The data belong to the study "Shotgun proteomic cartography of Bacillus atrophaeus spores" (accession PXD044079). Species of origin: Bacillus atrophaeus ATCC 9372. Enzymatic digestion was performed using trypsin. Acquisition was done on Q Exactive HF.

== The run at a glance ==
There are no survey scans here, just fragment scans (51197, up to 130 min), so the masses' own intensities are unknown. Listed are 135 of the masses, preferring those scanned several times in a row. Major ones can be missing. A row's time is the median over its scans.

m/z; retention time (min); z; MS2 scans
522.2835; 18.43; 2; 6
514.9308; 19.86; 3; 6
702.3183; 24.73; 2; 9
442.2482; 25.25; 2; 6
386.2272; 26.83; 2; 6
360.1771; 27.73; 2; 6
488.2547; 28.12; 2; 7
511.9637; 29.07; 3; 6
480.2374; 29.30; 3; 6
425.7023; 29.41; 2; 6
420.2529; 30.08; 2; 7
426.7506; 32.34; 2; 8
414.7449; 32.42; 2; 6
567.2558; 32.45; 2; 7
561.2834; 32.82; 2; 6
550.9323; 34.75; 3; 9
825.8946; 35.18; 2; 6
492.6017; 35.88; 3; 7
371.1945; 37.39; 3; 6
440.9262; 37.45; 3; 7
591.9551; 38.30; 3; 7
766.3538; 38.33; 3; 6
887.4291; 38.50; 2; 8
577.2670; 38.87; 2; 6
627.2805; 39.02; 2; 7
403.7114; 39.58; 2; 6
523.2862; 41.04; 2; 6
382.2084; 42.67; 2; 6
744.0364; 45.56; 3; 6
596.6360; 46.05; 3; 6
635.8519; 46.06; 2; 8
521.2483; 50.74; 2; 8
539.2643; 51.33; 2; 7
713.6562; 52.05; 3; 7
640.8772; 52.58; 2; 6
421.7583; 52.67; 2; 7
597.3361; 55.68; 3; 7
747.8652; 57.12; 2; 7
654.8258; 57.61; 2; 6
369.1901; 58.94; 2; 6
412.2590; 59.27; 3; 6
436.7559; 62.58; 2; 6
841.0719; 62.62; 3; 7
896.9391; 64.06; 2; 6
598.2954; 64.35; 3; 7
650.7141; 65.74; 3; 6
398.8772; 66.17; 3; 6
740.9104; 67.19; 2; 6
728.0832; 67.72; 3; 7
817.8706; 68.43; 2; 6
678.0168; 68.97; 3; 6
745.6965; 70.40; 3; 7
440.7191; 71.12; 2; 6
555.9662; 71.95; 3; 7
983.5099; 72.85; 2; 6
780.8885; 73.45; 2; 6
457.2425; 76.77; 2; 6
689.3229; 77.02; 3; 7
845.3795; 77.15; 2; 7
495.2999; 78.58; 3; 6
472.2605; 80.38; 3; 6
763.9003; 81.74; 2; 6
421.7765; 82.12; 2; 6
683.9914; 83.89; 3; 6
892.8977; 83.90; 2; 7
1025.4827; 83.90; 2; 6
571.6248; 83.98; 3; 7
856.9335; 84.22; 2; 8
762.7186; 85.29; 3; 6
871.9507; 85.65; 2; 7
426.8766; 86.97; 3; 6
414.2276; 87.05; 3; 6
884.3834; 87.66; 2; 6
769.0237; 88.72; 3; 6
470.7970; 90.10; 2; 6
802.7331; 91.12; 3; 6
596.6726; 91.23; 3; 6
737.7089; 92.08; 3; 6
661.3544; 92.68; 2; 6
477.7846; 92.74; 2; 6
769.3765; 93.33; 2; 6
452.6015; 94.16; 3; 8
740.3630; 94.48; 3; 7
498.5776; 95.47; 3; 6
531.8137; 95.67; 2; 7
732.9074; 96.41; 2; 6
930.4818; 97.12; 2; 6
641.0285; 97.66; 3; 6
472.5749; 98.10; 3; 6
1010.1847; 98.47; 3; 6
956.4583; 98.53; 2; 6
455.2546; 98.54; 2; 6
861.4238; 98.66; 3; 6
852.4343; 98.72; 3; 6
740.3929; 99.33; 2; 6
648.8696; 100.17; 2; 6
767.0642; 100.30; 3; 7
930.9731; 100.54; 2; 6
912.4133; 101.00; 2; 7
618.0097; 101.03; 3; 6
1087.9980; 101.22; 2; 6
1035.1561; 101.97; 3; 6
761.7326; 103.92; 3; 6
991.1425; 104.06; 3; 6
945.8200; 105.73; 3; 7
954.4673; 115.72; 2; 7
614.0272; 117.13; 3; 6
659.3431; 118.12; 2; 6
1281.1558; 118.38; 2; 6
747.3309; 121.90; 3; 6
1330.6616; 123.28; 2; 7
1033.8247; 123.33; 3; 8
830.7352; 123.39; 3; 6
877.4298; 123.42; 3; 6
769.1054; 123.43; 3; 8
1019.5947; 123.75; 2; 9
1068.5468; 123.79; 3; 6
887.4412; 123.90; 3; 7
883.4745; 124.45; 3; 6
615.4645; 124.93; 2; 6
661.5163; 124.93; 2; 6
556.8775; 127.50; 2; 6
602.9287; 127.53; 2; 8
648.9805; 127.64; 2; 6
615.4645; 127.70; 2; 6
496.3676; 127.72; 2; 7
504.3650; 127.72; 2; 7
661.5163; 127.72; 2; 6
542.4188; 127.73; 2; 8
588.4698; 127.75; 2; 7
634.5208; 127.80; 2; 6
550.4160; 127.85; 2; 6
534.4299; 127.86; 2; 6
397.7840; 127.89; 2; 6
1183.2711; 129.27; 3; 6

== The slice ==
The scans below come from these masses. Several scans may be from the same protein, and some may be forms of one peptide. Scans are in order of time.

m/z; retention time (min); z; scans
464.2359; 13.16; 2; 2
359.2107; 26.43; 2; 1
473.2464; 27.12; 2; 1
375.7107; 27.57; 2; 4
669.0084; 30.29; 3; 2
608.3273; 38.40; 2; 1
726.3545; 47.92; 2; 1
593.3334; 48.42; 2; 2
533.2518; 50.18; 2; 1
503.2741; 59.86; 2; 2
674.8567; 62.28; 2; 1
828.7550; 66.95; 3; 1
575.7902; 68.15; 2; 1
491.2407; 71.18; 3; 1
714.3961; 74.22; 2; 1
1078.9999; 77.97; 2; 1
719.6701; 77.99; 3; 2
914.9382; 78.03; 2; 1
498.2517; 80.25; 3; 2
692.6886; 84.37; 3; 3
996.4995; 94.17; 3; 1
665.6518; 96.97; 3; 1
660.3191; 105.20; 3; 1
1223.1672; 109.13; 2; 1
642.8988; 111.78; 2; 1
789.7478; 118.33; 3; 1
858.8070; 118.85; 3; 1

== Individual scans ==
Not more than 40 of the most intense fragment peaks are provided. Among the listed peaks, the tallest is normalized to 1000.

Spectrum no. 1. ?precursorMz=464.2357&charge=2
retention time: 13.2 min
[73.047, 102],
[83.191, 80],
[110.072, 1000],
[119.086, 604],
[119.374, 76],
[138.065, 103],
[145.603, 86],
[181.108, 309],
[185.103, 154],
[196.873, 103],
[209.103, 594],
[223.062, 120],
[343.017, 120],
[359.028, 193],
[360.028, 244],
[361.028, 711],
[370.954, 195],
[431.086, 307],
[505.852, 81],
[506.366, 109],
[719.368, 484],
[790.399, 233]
Matched peaks: y7+ (719.368), y8+ +A (790.399), b2+ +HA (209.103), a2+ (181.108), immonium H (110.072)
Interpretation: HAGESLSAR (prob. 90%)
Protein: ATP-dependent protease subunit HslV (hslV, A0ABM5LWG7)

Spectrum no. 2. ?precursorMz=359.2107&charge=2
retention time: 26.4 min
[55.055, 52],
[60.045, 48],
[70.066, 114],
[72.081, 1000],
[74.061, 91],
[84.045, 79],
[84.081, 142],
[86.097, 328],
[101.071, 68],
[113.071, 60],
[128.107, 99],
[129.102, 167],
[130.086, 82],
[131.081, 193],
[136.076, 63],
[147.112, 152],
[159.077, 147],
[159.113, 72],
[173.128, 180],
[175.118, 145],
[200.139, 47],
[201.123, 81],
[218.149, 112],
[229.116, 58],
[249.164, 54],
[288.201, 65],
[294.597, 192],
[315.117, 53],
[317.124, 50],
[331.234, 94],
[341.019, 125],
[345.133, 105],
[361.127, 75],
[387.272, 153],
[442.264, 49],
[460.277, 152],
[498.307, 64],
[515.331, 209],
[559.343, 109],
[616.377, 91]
Matched peaks: y1+ +K (147.112), y2+ +A (218.149), y3+ +L (331.234), y4+ +E (460.277), y5+ +V (559.343), b2+ +AS (159.077), y1-H2O+ (129.102), y1-NH3+ (130.086), y2-H2O+ (200.139), y2-NH3+ (201.123), y4-H2O+ (442.264), a2+ (131.081), int. VE (229.116), immonium S (60.045), immonium V (72.081), immonium E-H2O (84.045), immonium K-NH3 (84.081), immonium L/I (86.097)
Interpretation: ASVELAK (prob. 99%)
Protein: ATP-dependent protease subunit HslV (hslV, A0ABM5LWG7)

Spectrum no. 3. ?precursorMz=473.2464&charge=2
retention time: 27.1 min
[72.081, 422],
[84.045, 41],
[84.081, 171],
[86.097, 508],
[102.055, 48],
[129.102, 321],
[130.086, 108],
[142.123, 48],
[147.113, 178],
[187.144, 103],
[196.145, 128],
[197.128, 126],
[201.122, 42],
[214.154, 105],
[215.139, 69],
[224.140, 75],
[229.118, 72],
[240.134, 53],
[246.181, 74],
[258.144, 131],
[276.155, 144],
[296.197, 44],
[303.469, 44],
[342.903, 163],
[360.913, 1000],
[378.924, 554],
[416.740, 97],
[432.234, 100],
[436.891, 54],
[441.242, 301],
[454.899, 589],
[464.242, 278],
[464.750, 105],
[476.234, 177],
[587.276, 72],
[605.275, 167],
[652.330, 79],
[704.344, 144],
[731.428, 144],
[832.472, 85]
Matched peaks: y1+ +K (147.113), y2+ +E (276.155), y4+ +AE (476.234), y5+ +E (605.275), y6+ +V (704.344), y1-H2O+ (129.102), y1-NH3+ (130.086), y2-H2O+ (258.144), b2-H2O+ (224.140), b6-H2O+ (652.330), a2+ (214.154), precursor-H2O++ (464.242), immonium V (72.081), immonium E-H2O (84.045), immonium K-NH3 (84.081), immonium L/I (86.097), immonium E (102.055)
Interpretation: QLVEAEEK (prob. 99%)
Protein: Adenylosuccinate lyase (BATR1942_00745, A0ABM5LTJ1)

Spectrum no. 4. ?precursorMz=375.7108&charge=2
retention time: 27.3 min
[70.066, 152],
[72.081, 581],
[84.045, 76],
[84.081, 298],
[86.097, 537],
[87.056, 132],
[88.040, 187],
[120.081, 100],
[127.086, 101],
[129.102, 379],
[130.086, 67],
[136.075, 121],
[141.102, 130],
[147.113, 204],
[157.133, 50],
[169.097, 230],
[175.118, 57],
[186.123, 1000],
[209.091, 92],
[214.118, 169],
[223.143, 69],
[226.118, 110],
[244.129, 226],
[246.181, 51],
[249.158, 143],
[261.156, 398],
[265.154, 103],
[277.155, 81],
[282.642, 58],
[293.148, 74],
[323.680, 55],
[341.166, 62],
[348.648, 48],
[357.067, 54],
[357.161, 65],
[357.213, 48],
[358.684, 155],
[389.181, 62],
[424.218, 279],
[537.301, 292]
Matched peaks: y1+ +K (147.113), y3+ +NY (424.218), y4+ +L (537.301), b3+ +AAA (214.118), y1-H2O+ (129.102), y1-NH3+ (130.086), y2-NH3+ (293.148), a3+ (186.123), immonium K-NH3 (84.081), immonium L/I (86.097), immonium N (87.056), immonium Y (136.075)
Interpretation: AAALNYK (prob. 40%)
Protein: Protein involved in maturation of the outermost layer of the spore (BATR1942_08625, A0ABM5LXK2), if the peptide is right

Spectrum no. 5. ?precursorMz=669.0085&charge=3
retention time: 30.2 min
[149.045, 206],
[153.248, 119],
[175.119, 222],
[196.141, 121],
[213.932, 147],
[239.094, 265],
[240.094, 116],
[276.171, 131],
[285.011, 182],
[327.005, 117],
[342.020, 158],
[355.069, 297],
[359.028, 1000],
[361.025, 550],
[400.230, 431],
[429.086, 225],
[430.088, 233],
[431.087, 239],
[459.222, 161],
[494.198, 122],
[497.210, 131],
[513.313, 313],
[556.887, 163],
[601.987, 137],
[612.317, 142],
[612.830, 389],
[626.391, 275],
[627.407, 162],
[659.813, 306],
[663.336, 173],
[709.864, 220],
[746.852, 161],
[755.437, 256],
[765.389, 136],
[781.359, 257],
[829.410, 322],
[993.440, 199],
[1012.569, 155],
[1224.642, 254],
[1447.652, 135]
Matched peaks: y1+ +R (175.119), y4+ +PGA (400.230), y5+ +L (513.313), y6+ +I (626.391), y7+ +E (755.437), y9+ +EK (1012.569), y11+ +PD (1224.642), y11++ (612.830), y13++ +GH (709.864), b4+ (459.222), b7+ +QGH (781.359), b9+ +PD (993.440), b13++ (746.852), y14-NH3++ (765.389), y15-NH3++ (829.410), precursor-NH3+++ (663.336)
Interpretation: SDKQQGHPDEKEILPGAR (prob. 99%)
Protein: 4-hydroxy-tetrahydrodipicolinate reductase (dapB, A0ABM5LYF8)

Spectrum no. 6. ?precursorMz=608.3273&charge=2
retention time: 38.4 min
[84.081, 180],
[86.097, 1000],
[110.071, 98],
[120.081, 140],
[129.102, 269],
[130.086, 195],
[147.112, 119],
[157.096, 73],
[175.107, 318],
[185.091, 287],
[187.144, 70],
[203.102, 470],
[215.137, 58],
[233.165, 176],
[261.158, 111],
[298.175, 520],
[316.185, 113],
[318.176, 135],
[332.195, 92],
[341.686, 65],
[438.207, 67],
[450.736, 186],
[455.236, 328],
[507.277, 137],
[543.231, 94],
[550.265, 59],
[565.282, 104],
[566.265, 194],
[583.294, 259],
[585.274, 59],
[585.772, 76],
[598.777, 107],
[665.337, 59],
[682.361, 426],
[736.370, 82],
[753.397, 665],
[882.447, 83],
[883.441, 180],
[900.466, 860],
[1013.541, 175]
Matched peaks: y1+ +K (147.112), y3+ +NG (318.176), y4+ +H (455.236), y5+ +Q (583.294), y6+ +V (682.361), y6++ (341.686), y7+ +A (753.397), y8+ +F (900.466), y8++ (450.736), y9+ +I (1013.541), y9++ (507.277), b2+ +TT (203.102), b3+ +I (316.185), y1-H2O+ (129.102), y1-NH3+ (130.086), y4-NH3+ (438.207), y5-NH3+ (566.265), y6-NH3+ (665.337), y7-NH3+ (736.370), y8-NH3+ (883.441), b2-H2O+ (185.091), b3-H2O+ (298.175), a2+ (175.107), int. TI-CO (187.144), int. TI (215.137), int. IF-CO (233.165), int. IF (261.158), int. IFA (332.195), immonium K-NH3 (84.081), immonium L/I (86.097), immonium H (110.071), immonium F (120.081)
Interpretation: TTIFAVQHNGK (prob. 99%)
Protein: ATP-dependent protease subunit HslV (hslV, A0ABM5LWG7)

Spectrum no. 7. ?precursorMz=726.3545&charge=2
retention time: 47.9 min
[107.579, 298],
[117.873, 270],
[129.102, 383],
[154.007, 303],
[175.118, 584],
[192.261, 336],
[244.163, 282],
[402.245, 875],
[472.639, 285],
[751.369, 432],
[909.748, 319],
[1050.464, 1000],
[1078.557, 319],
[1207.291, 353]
Matched peaks: y1+ +R (175.118), y3+ +IN (402.245), y6+ +SFD (751.369), b9+ (1050.464)
Interpretation: VMRENASFDINR (prob. 90%)
Protein: Adenylosuccinate lyase (BATR1942_00745, A0ABM5LTJ1)

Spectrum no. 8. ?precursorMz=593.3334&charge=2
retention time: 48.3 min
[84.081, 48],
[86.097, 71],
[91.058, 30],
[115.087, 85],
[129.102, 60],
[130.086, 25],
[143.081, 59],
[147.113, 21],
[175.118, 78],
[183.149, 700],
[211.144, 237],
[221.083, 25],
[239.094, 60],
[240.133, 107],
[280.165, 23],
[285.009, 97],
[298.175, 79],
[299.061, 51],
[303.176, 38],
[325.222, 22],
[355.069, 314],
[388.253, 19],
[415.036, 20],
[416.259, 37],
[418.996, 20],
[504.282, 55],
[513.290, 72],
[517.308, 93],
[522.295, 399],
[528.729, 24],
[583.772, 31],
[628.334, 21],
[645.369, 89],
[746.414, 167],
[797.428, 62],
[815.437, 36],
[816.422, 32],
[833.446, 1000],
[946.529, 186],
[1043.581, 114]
Matched peaks: y1+ +R (175.118), y2+ +Q (303.176), y3+ +L (416.259), y4+ +T (517.308), y5+ +Q (645.369), y6+ +T (746.414), y7+ +S (833.446), y8+ +I (946.529), y9+ +P (1043.581), y9++ (522.295), b2+ +AA (143.081), b3+ +P (240.133), y5-NH3+ (628.334), y7-H2O+ (815.437), y7-NH3+ (816.422), y9-H2O++ (513.290), a2+ (115.087), int. PI-CO (183.149), int. PI (211.144), int. PIS-H2O (280.165), int. PIS (298.175), immonium L/I (86.097)
Interpretation: AAPISTQTLQR (prob. 99%)
Protein: Adenylosuccinate lyase (BATR1942_00745, A0ABM5LTJ1)

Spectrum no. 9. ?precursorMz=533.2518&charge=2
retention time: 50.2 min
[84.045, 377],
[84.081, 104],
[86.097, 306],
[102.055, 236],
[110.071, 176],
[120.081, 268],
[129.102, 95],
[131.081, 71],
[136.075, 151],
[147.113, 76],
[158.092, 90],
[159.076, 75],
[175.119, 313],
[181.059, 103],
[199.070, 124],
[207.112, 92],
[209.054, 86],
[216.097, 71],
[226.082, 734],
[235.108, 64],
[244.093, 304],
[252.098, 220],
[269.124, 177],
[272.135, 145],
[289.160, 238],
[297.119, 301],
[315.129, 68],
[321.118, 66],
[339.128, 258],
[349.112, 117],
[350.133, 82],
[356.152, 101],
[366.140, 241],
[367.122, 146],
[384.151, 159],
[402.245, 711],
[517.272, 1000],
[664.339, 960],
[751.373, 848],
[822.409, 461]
Compared with scan 7, this peptide measures about 386.21 Da lighter. Shared peaks include that scan's y1+, y3+ and y6+.
Matched peaks: y1+ +R (175.119), y2+ +N (289.160), y3+ +I (402.245), y4+ +D (517.272), y5+ +F (664.339), y6+ +S (751.373), y7+ +A (822.409), b2+ +EN (244.093), b3+ +A (315.129), y1-NH3+ (158.092), y2-NH3+ (272.135), b2-H2O+ (226.082), b3-H2O+ (297.119), b4-H2O+ (384.151), a1+ (102.055), a2+ (216.097), int. AS-CO (131.081), int. AS (159.076), int. SF-CO (207.112), int. SF (235.108), int. SFD (350.133), immonium E-H2O (84.045), immonium L/I (86.097), immonium F (120.081)
Interpretation: ENASFDINR (prob. 99%)
Protein: Adenylosuccinate lyase (BATR1942_00745, A0ABM5LTJ1)

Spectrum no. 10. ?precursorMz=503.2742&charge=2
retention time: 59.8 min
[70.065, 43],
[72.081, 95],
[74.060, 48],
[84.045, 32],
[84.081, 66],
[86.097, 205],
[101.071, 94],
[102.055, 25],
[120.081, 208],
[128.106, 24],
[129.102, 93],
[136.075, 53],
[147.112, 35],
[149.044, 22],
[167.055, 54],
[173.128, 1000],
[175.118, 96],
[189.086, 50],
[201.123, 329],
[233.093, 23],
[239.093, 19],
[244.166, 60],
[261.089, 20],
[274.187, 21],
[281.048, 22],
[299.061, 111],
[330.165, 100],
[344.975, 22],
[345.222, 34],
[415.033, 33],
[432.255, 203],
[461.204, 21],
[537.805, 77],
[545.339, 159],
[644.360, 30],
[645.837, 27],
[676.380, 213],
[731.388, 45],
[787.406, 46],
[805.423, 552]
Matched peaks: y1+ +R (175.118), y2+ +V (274.187), y3+ +A (345.222), y4+ +S (432.255), y5+ +I (545.339), y6+ +M (676.380), y7+ +E (805.423), b2+ +TV (201.123), b3+ +E (330.165), b4+ +M (461.204), y7-H2O+ (787.406), a1+ (74.060), a2+ (173.128), int. EM-CO (233.093), int. EM (261.089), immonium V (72.081), immonium E-H2O (84.045), immonium L/I (86.097), immonium E (102.055)
Interpretation: TVEMISAVR (prob. 99%)
Protein: 4-hydroxy-tetrahydrodipicolinate reductase (dapB, A0ABM5LYF8)

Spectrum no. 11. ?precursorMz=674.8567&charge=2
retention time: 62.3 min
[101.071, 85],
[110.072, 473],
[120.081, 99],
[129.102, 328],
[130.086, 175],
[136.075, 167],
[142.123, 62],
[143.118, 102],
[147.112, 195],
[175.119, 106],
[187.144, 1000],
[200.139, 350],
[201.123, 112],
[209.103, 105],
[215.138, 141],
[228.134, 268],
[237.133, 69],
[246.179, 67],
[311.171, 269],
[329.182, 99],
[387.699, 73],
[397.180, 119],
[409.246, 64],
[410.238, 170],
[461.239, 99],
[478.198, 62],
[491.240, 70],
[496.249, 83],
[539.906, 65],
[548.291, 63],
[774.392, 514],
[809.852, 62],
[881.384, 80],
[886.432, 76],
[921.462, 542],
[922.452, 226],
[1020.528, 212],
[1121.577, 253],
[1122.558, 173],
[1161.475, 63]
Matched peaks: y1+ +R (175.119), y4+ +NMK (548.291), y6+ +PE (774.392), y6++ (387.699), y7+ +F (921.462), y7++ (461.239), y8+ +V (1020.528), y9+ +T (1121.577), b2+ +NL (228.134), b3+ +T (329.182), b3-H2O+ (311.171), b4-H2O+ (410.238), a2+ (200.139), int. LT-CO (187.144), int. TV (201.123), int. LT (215.138), immonium F (120.081)
Interpretation: NLTVFPENMKR (prob. 99%)
Protein: Adenylosuccinate lyase (BATR1942_00745, A0ABM5LTJ1)

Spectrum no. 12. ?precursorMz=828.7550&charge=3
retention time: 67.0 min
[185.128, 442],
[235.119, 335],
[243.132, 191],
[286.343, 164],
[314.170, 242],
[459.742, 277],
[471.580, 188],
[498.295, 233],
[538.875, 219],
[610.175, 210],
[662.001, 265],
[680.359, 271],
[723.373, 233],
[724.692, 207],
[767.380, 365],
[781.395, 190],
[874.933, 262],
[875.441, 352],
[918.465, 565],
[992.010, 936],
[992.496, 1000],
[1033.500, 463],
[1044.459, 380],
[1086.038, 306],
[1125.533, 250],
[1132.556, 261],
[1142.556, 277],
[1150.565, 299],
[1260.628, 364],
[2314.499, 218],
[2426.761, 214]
Matched peaks: y7+ (918.465), y7++ (459.742), y8+ +D (1033.500), y9+ +V (1132.556), y11+ +GA (1260.628), y17++ (992.010), y19++ +ST (1086.038), y20++ +E (1150.565), y20+++ (767.380), b2+ +LA (185.128), b3+ +E (314.170), int. PH (235.119), int. EL (243.132)
Interpretation: LAESTPHFELVGAVDHTYNQKK (prob. 90%)
Protein: 4-hydroxy-tetrahydrodipicolinate reductase (dapB, A0ABM5LYF8)

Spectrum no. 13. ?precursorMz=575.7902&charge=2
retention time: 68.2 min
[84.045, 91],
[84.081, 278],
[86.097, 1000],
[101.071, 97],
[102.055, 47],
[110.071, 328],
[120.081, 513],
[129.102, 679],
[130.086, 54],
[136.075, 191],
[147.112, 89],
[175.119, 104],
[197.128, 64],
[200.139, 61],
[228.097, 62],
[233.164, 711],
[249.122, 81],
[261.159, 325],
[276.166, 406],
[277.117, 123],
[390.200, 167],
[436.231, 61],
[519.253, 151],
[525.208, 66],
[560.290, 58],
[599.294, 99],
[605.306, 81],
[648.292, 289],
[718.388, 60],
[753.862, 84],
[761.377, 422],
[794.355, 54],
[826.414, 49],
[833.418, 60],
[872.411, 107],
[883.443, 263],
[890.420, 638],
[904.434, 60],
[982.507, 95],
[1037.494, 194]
Matched peaks: y1+ +R (175.119), y2+ +T (276.166), y4+ +QD (519.253), y5+ +E (648.292), y6+ +I (761.377), y7+ +E (890.420), y8+ +F (1037.494), b2+ +IF (261.159), b3+ +E (390.200), y7-H2O+ (872.411), a2+ (233.164), int. FE-CO (249.122), int. FE (277.117), immonium E-H2O (84.045), immonium L/I (86.097), immonium Q (101.071), immonium E (102.055), immonium F (120.081)
Interpretation: IFEIEQDTR (prob. 99%)
Protein: Adenylosuccinate lyase (BATR1942_00745, A0ABM5LTJ1)
Looks chimeric with: AKQEFHVGNLYFNR [z=3] - b2+ (200.139), y3+ (436.231), y4+ (599.294), y6+ (826.414), y7+ (883.443), y8+ (982.507)

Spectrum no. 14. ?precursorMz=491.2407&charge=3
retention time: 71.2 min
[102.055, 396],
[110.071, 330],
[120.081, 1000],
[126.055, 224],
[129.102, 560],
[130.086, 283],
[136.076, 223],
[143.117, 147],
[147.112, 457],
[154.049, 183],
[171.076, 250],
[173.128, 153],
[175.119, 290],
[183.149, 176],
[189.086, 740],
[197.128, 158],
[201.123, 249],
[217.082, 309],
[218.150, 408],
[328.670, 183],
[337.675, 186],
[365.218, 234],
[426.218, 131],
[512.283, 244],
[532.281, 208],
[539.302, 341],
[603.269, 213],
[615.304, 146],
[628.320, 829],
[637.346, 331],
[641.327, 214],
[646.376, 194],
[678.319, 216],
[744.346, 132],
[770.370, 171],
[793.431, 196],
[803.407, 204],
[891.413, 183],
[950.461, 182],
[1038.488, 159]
Matched peaks: y1+ +K (147.112), y2+ +A (218.150), y3+ +F (365.218), y4+ +F (512.283), y5+ +E (641.327), y6+ +E (770.370), y10++ (628.320), b2+ +SE (217.082), b5+ +TRE (603.269), y1-H2O+ (129.102), y1-NH3+ (130.086), y2-NH3+ (201.123), y7-H2O++ (426.218), a2+ (189.086), immonium E (102.055), immonium F (120.081)
Interpretation: SETREVEEFFAK (prob. 99%)
Protein: Adenylosuccinate lyase (BATR1942_00745, A0ABM5LTJ1)

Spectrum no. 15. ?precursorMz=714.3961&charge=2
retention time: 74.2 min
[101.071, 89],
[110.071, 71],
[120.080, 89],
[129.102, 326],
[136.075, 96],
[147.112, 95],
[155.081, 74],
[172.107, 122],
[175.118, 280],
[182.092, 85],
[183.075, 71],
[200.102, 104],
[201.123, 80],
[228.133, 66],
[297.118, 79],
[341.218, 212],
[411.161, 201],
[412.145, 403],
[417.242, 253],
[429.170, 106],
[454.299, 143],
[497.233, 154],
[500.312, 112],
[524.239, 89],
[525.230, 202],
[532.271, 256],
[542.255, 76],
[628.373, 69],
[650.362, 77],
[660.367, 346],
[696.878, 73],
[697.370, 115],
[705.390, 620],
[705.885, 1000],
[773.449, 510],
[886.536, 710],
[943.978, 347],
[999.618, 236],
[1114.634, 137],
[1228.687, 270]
Matched peaks: y1+ +R (175.118), y3+ +IE (417.242), y4+ +D (532.271), y5+ +K (660.367), y6+ +L (773.449), y7+ +L (886.536), y8+ +I (999.618), y8++ (500.312), y9+ +D (1114.634), y10+ +N (1228.687), y11++ +A (650.362), b2+ +QA (200.102), b4+ +ND (429.170), b5+ +I (542.255), b2-H2O+ (182.092), b2-NH3+ (183.075), b3-NH3+ (297.118), b4-H2O+ (411.161), b4-NH3+ (412.145), b5-H2O+ (524.239), b5-NH3+ (525.230), a1+ (101.071), a2+ (172.107), precursor-H2O++ (705.390), precursor-NH3++ (705.885)
Interpretation: QANDILLKDIER (prob. 99%)
Protein: Adenylosuccinate lyase (BATR1942_00745, A0ABM5LTJ1)

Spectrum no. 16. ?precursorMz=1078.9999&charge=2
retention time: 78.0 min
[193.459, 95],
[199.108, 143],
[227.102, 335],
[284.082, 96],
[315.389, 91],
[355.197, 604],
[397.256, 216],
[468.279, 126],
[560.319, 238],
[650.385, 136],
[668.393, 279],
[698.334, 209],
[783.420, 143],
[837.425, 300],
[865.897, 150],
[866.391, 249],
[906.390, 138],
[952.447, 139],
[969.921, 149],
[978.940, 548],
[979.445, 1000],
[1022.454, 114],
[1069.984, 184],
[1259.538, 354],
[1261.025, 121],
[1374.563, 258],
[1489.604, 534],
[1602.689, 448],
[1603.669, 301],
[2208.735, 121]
Matched peaks: y3+ +HLK (397.256), y4+ +Y (560.319), y6+ +YN (837.425), y7+ +D (952.447), y9+ +C(cam)F (1259.538), y10+ +D (1374.563), y11+ +D (1489.604), y12+ +I (1602.689), y13++ +K (865.897), y15++ +PE (978.940), y16++ +S (1022.454), b6+ (668.393), b7+ +D (783.420), y15-H2O++ (969.921), b6-H2O+ (650.385), precursor-H2O++ (1069.984), int. PE-CO (199.108), int. PE (227.102), int. PEK (355.197), int. PEKI (468.279), int. PEKIDD (698.334), y13++ isotope (866.391), y15++ isotope (979.445)
Interpretation: LSPEKIDDC(cam)FDYNYHLK (prob. 99%)
Protein: Adenylosuccinate lyase (BATR1942_00745, A0ABM5LTJ1)

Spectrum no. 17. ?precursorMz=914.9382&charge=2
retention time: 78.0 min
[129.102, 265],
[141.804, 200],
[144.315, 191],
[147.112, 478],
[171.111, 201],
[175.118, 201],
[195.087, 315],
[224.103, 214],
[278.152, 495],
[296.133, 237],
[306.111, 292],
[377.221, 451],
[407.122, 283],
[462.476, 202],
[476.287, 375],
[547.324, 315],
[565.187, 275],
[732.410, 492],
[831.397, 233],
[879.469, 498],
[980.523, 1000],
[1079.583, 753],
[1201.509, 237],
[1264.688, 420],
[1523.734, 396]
Matched peaks: y1+ +K (147.112), y2+ +M (278.152), y3+ +V (377.221), y4+ +V (476.287), y5+ +A (547.324), y7+ +GQ (732.410), y8+ +F (879.469), y9+ +T (980.523), y10+ +V (1079.583), y15+ (1523.734), b3+ +SAM(ox) (306.111), b6+ +SGD (565.187), y1-H2O+ (129.102), int. AV (171.111), int. M(ox)SGD (407.122)
Interpretation: SAM(ox)SGDGQVTFGQAVVMK (prob. 90%)
Protein: ATP-dependent protease subunit HslV (hslV, A0ABM5LWG7)

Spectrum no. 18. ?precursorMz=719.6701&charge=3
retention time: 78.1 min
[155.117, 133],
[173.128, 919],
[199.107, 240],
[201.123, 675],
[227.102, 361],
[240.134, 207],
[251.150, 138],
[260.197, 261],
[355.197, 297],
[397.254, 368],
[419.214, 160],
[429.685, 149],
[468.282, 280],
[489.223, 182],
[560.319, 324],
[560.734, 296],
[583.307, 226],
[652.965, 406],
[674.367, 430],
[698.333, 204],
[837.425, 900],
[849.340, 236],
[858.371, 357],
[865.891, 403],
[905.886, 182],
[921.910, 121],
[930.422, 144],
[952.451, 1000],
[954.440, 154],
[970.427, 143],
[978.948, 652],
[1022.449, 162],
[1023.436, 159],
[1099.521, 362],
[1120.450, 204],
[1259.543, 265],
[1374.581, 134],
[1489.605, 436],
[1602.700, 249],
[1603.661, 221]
The same neutral mass as scan 16, in a different charge state and at about the same time. Shared peaks include that scan's y7+, y9+, y10+, y11+, y12+, y13++, y15++ and y16++.
Matched peaks: y2+ +LK (260.197), y3+ +H (397.254), y4+ +Y (560.319), y5+ +N (674.367), y6+ +Y (837.425), y6++ (419.214), y7+ +D (952.451), y8+ +F (1099.521), y9+ +C(cam) (1259.543), y10+ +D (1374.581), y11+ +D (1489.605), y12+ +I (1602.700), y13++ +K (865.891), y14++ +E (930.422), y15++ +P (978.948), y15+++ (652.965), y16++ +S (1022.449), b2+ +LS (201.123), y14-NH3++ (921.910), y15-NH3++ (970.427), a2+ (173.128), int. PE-CO (199.107), int. PE (227.102), int. HL (251.150), int. PEK (355.197), int. PEKI (468.282), int. PEKID (583.307), int. PEKIDD (698.333)
Interpretation: LSPEKIDDC(cam)FDYNYHLK (prob. 99%)
Protein: Adenylosuccinate lyase (BATR1942_00745, A0ABM5LTJ1)

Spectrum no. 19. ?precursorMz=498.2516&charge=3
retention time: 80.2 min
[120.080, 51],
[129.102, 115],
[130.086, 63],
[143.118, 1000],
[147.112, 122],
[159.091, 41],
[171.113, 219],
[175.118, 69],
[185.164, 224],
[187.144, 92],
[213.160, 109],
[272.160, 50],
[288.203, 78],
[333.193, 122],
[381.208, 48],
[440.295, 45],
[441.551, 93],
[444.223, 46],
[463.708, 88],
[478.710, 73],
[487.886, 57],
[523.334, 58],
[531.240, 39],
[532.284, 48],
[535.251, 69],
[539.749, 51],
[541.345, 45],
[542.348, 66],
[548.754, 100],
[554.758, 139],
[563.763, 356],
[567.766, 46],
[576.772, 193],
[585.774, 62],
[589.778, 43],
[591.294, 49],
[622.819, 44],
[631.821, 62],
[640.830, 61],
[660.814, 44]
Matched peaks: no assignments
Interpretation: none found

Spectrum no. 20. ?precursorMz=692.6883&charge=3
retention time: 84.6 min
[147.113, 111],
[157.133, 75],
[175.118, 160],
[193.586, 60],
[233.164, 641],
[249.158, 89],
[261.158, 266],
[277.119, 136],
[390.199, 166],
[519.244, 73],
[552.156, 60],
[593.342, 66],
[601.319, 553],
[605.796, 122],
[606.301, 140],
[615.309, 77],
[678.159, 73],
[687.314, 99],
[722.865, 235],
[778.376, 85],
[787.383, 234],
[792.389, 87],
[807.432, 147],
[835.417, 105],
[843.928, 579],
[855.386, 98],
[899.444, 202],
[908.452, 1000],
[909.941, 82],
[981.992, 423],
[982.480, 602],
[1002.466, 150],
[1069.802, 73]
Relative to scan 13, this peptide measures about 925.48 Da heavier. The peaks in common include scan 13's b2+, b3+ and y1+.
Matched peaks: y1+ +R (175.118), y5+ (593.342), y7+ +DV (807.432), y10++ +TRH (601.319), y12++ +QD (722.865), y13++ +E (787.383), y14++ +I (843.928), y15++ +E (908.452), y16++ +F (981.992), b2+ +IF (261.158), b3+ +E (390.199), y13-H2O++ (778.376), y14-NH3++ (835.417), y15-H2O++ (899.444), a2+ (233.164), int. FE (277.119), int. FEIE (519.244)
Interpretation: IFEIEQDTRHDVVAFTR (prob. 99%)
Protein: Adenylosuccinate lyase (BATR1942_00745, A0ABM5LTJ1)

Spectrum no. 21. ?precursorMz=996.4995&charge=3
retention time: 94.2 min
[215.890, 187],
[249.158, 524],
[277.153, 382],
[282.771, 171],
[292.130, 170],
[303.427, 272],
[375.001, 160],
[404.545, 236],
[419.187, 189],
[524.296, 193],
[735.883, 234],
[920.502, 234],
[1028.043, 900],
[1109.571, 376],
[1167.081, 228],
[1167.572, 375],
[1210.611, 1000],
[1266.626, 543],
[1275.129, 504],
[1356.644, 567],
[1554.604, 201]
Matched peaks: y16++ (920.502), y18++ +SQ (1028.043), y19++ +Y (1109.571), y20++ +D (1167.081), y21++ +S (1210.611), b2+ +LY (277.153), a2+ (249.158), int. YQ (292.130)
Interpretation: LYYQSDYSQQQIAEQLNISRPTVSR (prob. 90%)
Protein: Transcriptional regulator (BATR1942_17755, A0ABM5M332)

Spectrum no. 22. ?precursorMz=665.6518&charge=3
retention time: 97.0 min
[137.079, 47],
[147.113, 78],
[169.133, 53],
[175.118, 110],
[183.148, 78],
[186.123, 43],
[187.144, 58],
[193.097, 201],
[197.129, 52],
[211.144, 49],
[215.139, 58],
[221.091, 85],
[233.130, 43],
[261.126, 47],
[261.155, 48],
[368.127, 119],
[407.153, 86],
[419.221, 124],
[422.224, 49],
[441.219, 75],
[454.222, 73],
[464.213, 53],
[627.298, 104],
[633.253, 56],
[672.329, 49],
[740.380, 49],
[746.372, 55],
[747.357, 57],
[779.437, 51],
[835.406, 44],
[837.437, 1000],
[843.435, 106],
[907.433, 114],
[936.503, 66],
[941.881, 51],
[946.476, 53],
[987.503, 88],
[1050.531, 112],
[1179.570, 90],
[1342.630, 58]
Matched peaks: y1+ +R (175.118), y3+ +HE (441.219), y4+ +W (627.298), y5+ +L (740.380), y6+ +P (837.437), y6++ (419.221), y7+ +V (936.503), y8+ +N (1050.531), b2+ +GY (221.091), b3+ +M(ox) (368.127), a2+ (193.097), int. VP-CO (169.133), int. PL-CO (183.148), int. LT-CO (187.144), int. VP (197.129), int. PL (211.144), int. LT (215.139), int. M(ox)L-CO (233.130), int. M(ox)L (261.126), int. YEN (407.153)
Interpretation: GYM(ox)LTAYENVPLWHER (prob. 99%)
Protein: Adenylosuccinate lyase (BATR1942_00745, A0ABM5LTJ1)

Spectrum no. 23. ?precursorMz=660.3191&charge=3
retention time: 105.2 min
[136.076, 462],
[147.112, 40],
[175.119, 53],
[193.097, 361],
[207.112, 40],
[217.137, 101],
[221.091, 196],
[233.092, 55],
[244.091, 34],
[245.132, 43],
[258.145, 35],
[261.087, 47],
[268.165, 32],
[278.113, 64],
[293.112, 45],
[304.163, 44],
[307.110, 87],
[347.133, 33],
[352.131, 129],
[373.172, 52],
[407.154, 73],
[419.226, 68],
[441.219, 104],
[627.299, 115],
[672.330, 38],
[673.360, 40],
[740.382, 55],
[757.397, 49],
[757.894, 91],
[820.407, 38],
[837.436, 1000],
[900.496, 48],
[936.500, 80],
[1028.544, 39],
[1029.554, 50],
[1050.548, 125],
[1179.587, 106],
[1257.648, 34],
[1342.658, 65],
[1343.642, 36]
Against scan 22, this peptide measures about 16.00 Da lighter. Recurring here: that scan's y1+, y3+, y4+, y5+, y6+, y6++, y7+ and y8+. Moved by the same mass: scan 22's b3+ to 352.131.
Matched peaks: y1+ +R (175.119), y2+ +E (304.163), y3+ +H (441.219), y4+ +W (627.299), y5+ +L (740.382), y6+ +P (837.436), y6++ (419.226), y7+ +V (936.500), y8+ +N (1050.548), y9+ +E (1179.587), y10+ +Y (1342.658), b2+ +GY (221.091), b3+ +M (352.131), y6-NH3+ (820.407), a2+ (193.097), int. ML-CO (217.137), int. EN (244.091), int. ML (245.132), int. YE (293.112), int. YEN (407.154), immonium Y (136.076)
Interpretation: GYMLTAYENVPLWHER (prob. 99%)
Protein: Adenylosuccinate lyase (BATR1942_00745, A0ABM5LTJ1)

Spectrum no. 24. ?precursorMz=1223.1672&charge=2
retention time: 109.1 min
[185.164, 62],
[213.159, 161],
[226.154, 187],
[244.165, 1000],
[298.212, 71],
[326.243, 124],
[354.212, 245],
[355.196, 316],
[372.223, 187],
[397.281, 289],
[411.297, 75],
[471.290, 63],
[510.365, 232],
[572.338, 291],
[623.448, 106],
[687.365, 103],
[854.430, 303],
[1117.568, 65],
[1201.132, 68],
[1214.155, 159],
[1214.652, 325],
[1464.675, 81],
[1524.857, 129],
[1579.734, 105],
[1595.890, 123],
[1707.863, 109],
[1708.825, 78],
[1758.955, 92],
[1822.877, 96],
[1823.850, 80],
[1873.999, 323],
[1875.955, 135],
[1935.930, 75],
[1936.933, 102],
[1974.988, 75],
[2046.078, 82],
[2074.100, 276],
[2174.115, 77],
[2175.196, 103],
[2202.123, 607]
Matched peaks: y2+ +PK (244.165), y3+ +Q (372.223), y4+ +V (471.290), y5+ +T (572.338), y6+ +D (687.365), y15+ (1707.863), y15++ (854.430), y16+ +D (1822.877), b2+ +VL (213.159), b3+ +L (326.243), b4+ +A (397.281), b5+ +L (510.365), b6+ +I (623.448), b14+ (1524.857), b15+ +A (1595.890), b16+ +Y (1758.955), b17+ +D (1873.999), b19+ +TV (2074.100), y2-H2O+ (226.154), y3-H2O+ (354.212), y3-NH3+ (355.196), a2+ (185.164), precursor-H2O++ (1214.155), precursor-NH3++ (1214.652), int. LLA (298.212), int. LLAL (411.297)
Interpretation: VLLALIDTGLTREEAYDTVQPK (prob. 99%)
Protein: Adenylosuccinate lyase (BATR1942_00745, A0ABM5LTJ1)

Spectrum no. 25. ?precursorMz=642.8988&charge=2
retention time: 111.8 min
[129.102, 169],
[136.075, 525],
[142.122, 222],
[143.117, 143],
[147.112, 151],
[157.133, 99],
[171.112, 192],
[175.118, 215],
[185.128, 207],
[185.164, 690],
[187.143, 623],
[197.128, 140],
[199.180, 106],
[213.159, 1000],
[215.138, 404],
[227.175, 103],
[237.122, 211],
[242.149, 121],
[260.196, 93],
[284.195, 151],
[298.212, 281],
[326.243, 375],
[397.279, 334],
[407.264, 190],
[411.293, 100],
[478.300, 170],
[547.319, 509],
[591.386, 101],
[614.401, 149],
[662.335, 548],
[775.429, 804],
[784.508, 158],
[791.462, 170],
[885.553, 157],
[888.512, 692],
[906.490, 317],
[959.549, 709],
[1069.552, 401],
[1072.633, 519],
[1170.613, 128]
Compared with scan 24, the neutral mass is about 1160.54 Da lighter. Shared peaks include that scan's b2+, b3+ and b4+. Shifted by that mass: that scan's y15+ to 547.319 (y5+ here).
Matched peaks: y1+ +R (175.118), y5+ (547.319), y7+ +ID (775.429), y8+ +L (888.512), y9+ +A (959.549), y10+ +L (1072.633), b2+ +VL (213.159), b3+ +L (326.243), b4+ +A (397.279), a2+ (185.164), int. GL-CO (143.117), int. LA-CO (157.133), int. GL (171.112), int. LA (185.128), int. LL-CO (199.180), int. LL (227.175), int. LLA (298.212), int. LLAL (411.293)
Interpretation: VLLALIDTGLTR (prob. 99%)
Protein: Adenylosuccinate lyase (BATR1942_00745, A0ABM5LTJ1)
Looks chimeric with: ITYDEALAFLK [z=2] - y1+ (147.112), b2+ (215.138), y2+ (260.196), y3+ (407.264), y4+ (478.300), y5+ (591.386), y7+ (791.462), y8+ (906.490), y9+ (1069.552)

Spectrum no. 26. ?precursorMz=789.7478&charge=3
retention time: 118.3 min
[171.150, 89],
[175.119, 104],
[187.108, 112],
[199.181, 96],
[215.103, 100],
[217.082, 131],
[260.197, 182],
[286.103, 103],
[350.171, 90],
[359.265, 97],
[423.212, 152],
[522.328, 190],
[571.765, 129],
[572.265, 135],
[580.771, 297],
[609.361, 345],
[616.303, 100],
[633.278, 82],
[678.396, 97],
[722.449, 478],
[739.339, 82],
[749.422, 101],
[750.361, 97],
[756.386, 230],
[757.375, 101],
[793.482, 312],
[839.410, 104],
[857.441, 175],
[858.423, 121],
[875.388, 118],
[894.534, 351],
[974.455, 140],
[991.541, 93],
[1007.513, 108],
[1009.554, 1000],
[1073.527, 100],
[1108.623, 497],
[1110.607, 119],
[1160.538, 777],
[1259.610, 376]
Matched peaks: y2+ +LK (260.197), y3+ +V (359.265), y4+ +Y (522.328), y5+ +S (609.361), y6+ +L (722.449), y7+ +A (793.482), y8+ +T (894.534), y9+ +D (1009.554), y10+ +V (1108.623), b3+ +WVH (423.212), b6+ +YGL (756.386), b7+ +T (857.441), b10+ +STD (1160.538), b10++ (580.771), b11+ +V (1259.610), y9-H2O+ (991.541), b7-H2O+ (839.410), b10-H2O++ (571.765), int. DV-CO (187.108), int. DV (215.103), int. TD (217.082), int. SYV (350.171), b10-H2O++ isotope (572.265)
Interpretation: WVHYGLTSTDVVDTALSYVLK (prob. 99%)
Protein: Adenylosuccinate lyase (BATR1942_00745, A0ABM5LTJ1)

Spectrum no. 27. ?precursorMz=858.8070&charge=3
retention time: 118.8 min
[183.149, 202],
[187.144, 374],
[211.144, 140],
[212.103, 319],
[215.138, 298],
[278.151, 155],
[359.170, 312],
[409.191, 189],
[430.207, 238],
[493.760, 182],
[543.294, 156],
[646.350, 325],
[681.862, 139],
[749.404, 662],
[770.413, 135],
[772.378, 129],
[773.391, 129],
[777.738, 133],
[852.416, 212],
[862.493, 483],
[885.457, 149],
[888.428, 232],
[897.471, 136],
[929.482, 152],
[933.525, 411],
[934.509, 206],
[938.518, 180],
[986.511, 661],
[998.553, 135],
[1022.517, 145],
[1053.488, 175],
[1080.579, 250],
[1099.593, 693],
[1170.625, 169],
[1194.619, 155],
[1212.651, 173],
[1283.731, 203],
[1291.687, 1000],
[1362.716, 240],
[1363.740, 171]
Matched peaks: y2+ +MK (278.151), y3+ +M (409.191), y7+ (749.404), y8+ +L (862.493), y9+ +A (933.525), y10+ +F (1080.579), y11+ +N (1194.619), y12+ +P (1291.687), y12++ (646.350), y13+ +A (1362.716), y13++ (681.862), b2+ +TL (215.138), b10+ (986.511), b10++ (493.760), b11+ +I (1099.593), b13+ +IA (1283.731), b9-H2O+ (897.471), b14-NH3+ (1363.740), a2+ (187.144), int. PN (212.103), int. PNF (359.170), int. APNF (430.207), int. PNFAL (543.294)
Interpretation: TLTEDKGIGAIIAPNFALGAVLMMK (prob. 99%)
Protein: 4-hydroxy-tetrahydrodipicolinate reductase (dapB, A0ABM5LYF8)

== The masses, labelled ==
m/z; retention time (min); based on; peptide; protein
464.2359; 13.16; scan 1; HAGESLSAR; hslV
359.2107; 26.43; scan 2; ASVELAK; hslV
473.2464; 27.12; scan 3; QLVEAEEK; Adenylosuccinate lyase (A0ABM5LTJ1)
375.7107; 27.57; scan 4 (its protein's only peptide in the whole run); AAALNYK (only a guess); Protein involved in maturation of the outermost layer of the spore (A0ABM5LXK2), if the peptide is right (rests on one peptide)
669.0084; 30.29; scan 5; SDKQQGHPDEKEILPGAR; dapB
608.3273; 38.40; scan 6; TTIFAVQHNGK; hslV
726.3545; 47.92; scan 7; VMRENASFDINR; Adenylosuccinate lyase (A0ABM5LTJ1)
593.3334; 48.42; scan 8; AAPISTQTLQR; Adenylosuccinate lyase (A0ABM5LTJ1)
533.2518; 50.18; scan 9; ENASFDINR; Adenylosuccinate lyase (A0ABM5LTJ1)
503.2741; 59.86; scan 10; TVEMISAVR; dapB
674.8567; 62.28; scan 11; NLTVFPENMKR; Adenylosuccinate lyase (A0ABM5LTJ1)
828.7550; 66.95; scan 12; LAESTPHFELVGAVDHTYNQKK; dapB
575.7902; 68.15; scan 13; IFEIEQDTR; Adenylosuccinate lyase (A0ABM5LTJ1)
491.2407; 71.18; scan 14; SETREVEEFFAK; Adenylosuccinate lyase (A0ABM5LTJ1)
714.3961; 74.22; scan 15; QANDILLKDIER; Adenylosuccinate lyase (A0ABM5LTJ1)
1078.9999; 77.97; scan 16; LSPEKIDDC(cam)FDYNYHLK; Adenylosuccinate lyase (A0ABM5LTJ1)
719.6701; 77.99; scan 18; LSPEKIDDC(cam)FDYNYHLK; Adenylosuccinate lyase (A0ABM5LTJ1)
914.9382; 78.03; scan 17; SAM(ox)SGDGQVTFGQAVVMK; hslV
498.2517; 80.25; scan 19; unknown; -
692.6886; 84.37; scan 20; IFEIEQDTRHDVVAFTR; Adenylosuccinate lyase (A0ABM5LTJ1)
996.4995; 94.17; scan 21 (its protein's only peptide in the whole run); LYYQSDYSQQQIAEQLNISRPTVSR; Transcriptional regulator (A0ABM5M332) (rests on one peptide)
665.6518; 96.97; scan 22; GYM(ox)LTAYENVPLWHER; Adenylosuccinate lyase (A0ABM5LTJ1)
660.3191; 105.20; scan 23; GYMLTAYENVPLWHER; Adenylosuccinate lyase (A0ABM5LTJ1)
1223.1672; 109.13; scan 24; VLLALIDTGLTREEAYDTVQPK; Adenylosuccinate lyase (A0ABM5LTJ1)
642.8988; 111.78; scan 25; VLLALIDTGLTR; Adenylosuccinate lyase (A0ABM5LTJ1)
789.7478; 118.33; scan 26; WVHYGLTSTDVVDTALSYVLK; Adenylosuccinate lyase (A0ABM5LTJ1)
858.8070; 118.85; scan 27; TLTEDKGIGAIIAPNFALGAVLMMK; dapB

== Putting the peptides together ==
- Scans 1, 2, 6 and 17: 4 peptides of ATP-dependent protease subunit HslV (hslV, A0ABM5LWG7). These scans cover residues 7-35, 81-87 and 146-154 of its 181 residues.
- Scans 3, 7, 8, 9, 11, 13, 14, 15, 16, 18, 20, 22, 23, 24, 25 and 26: 14 peptides of Adenylosuccinate lyase (BATR1942_00745, A0ABM5LTJ1). These scans cover residues 47-75, 87-119, 206-216, 246-257, 286-301, 333-343, 357-378, 391-398 and 403-419 of its 431 residues.
- Scans 5, 10, 12 and 27: 4 peptides of 4-hydroxy-tetrahydrodipicolinate reductase (dapB, A0ABM5LYF8). These scans cover residues 24-45, 114-138 and 171-197 of its 267 residues.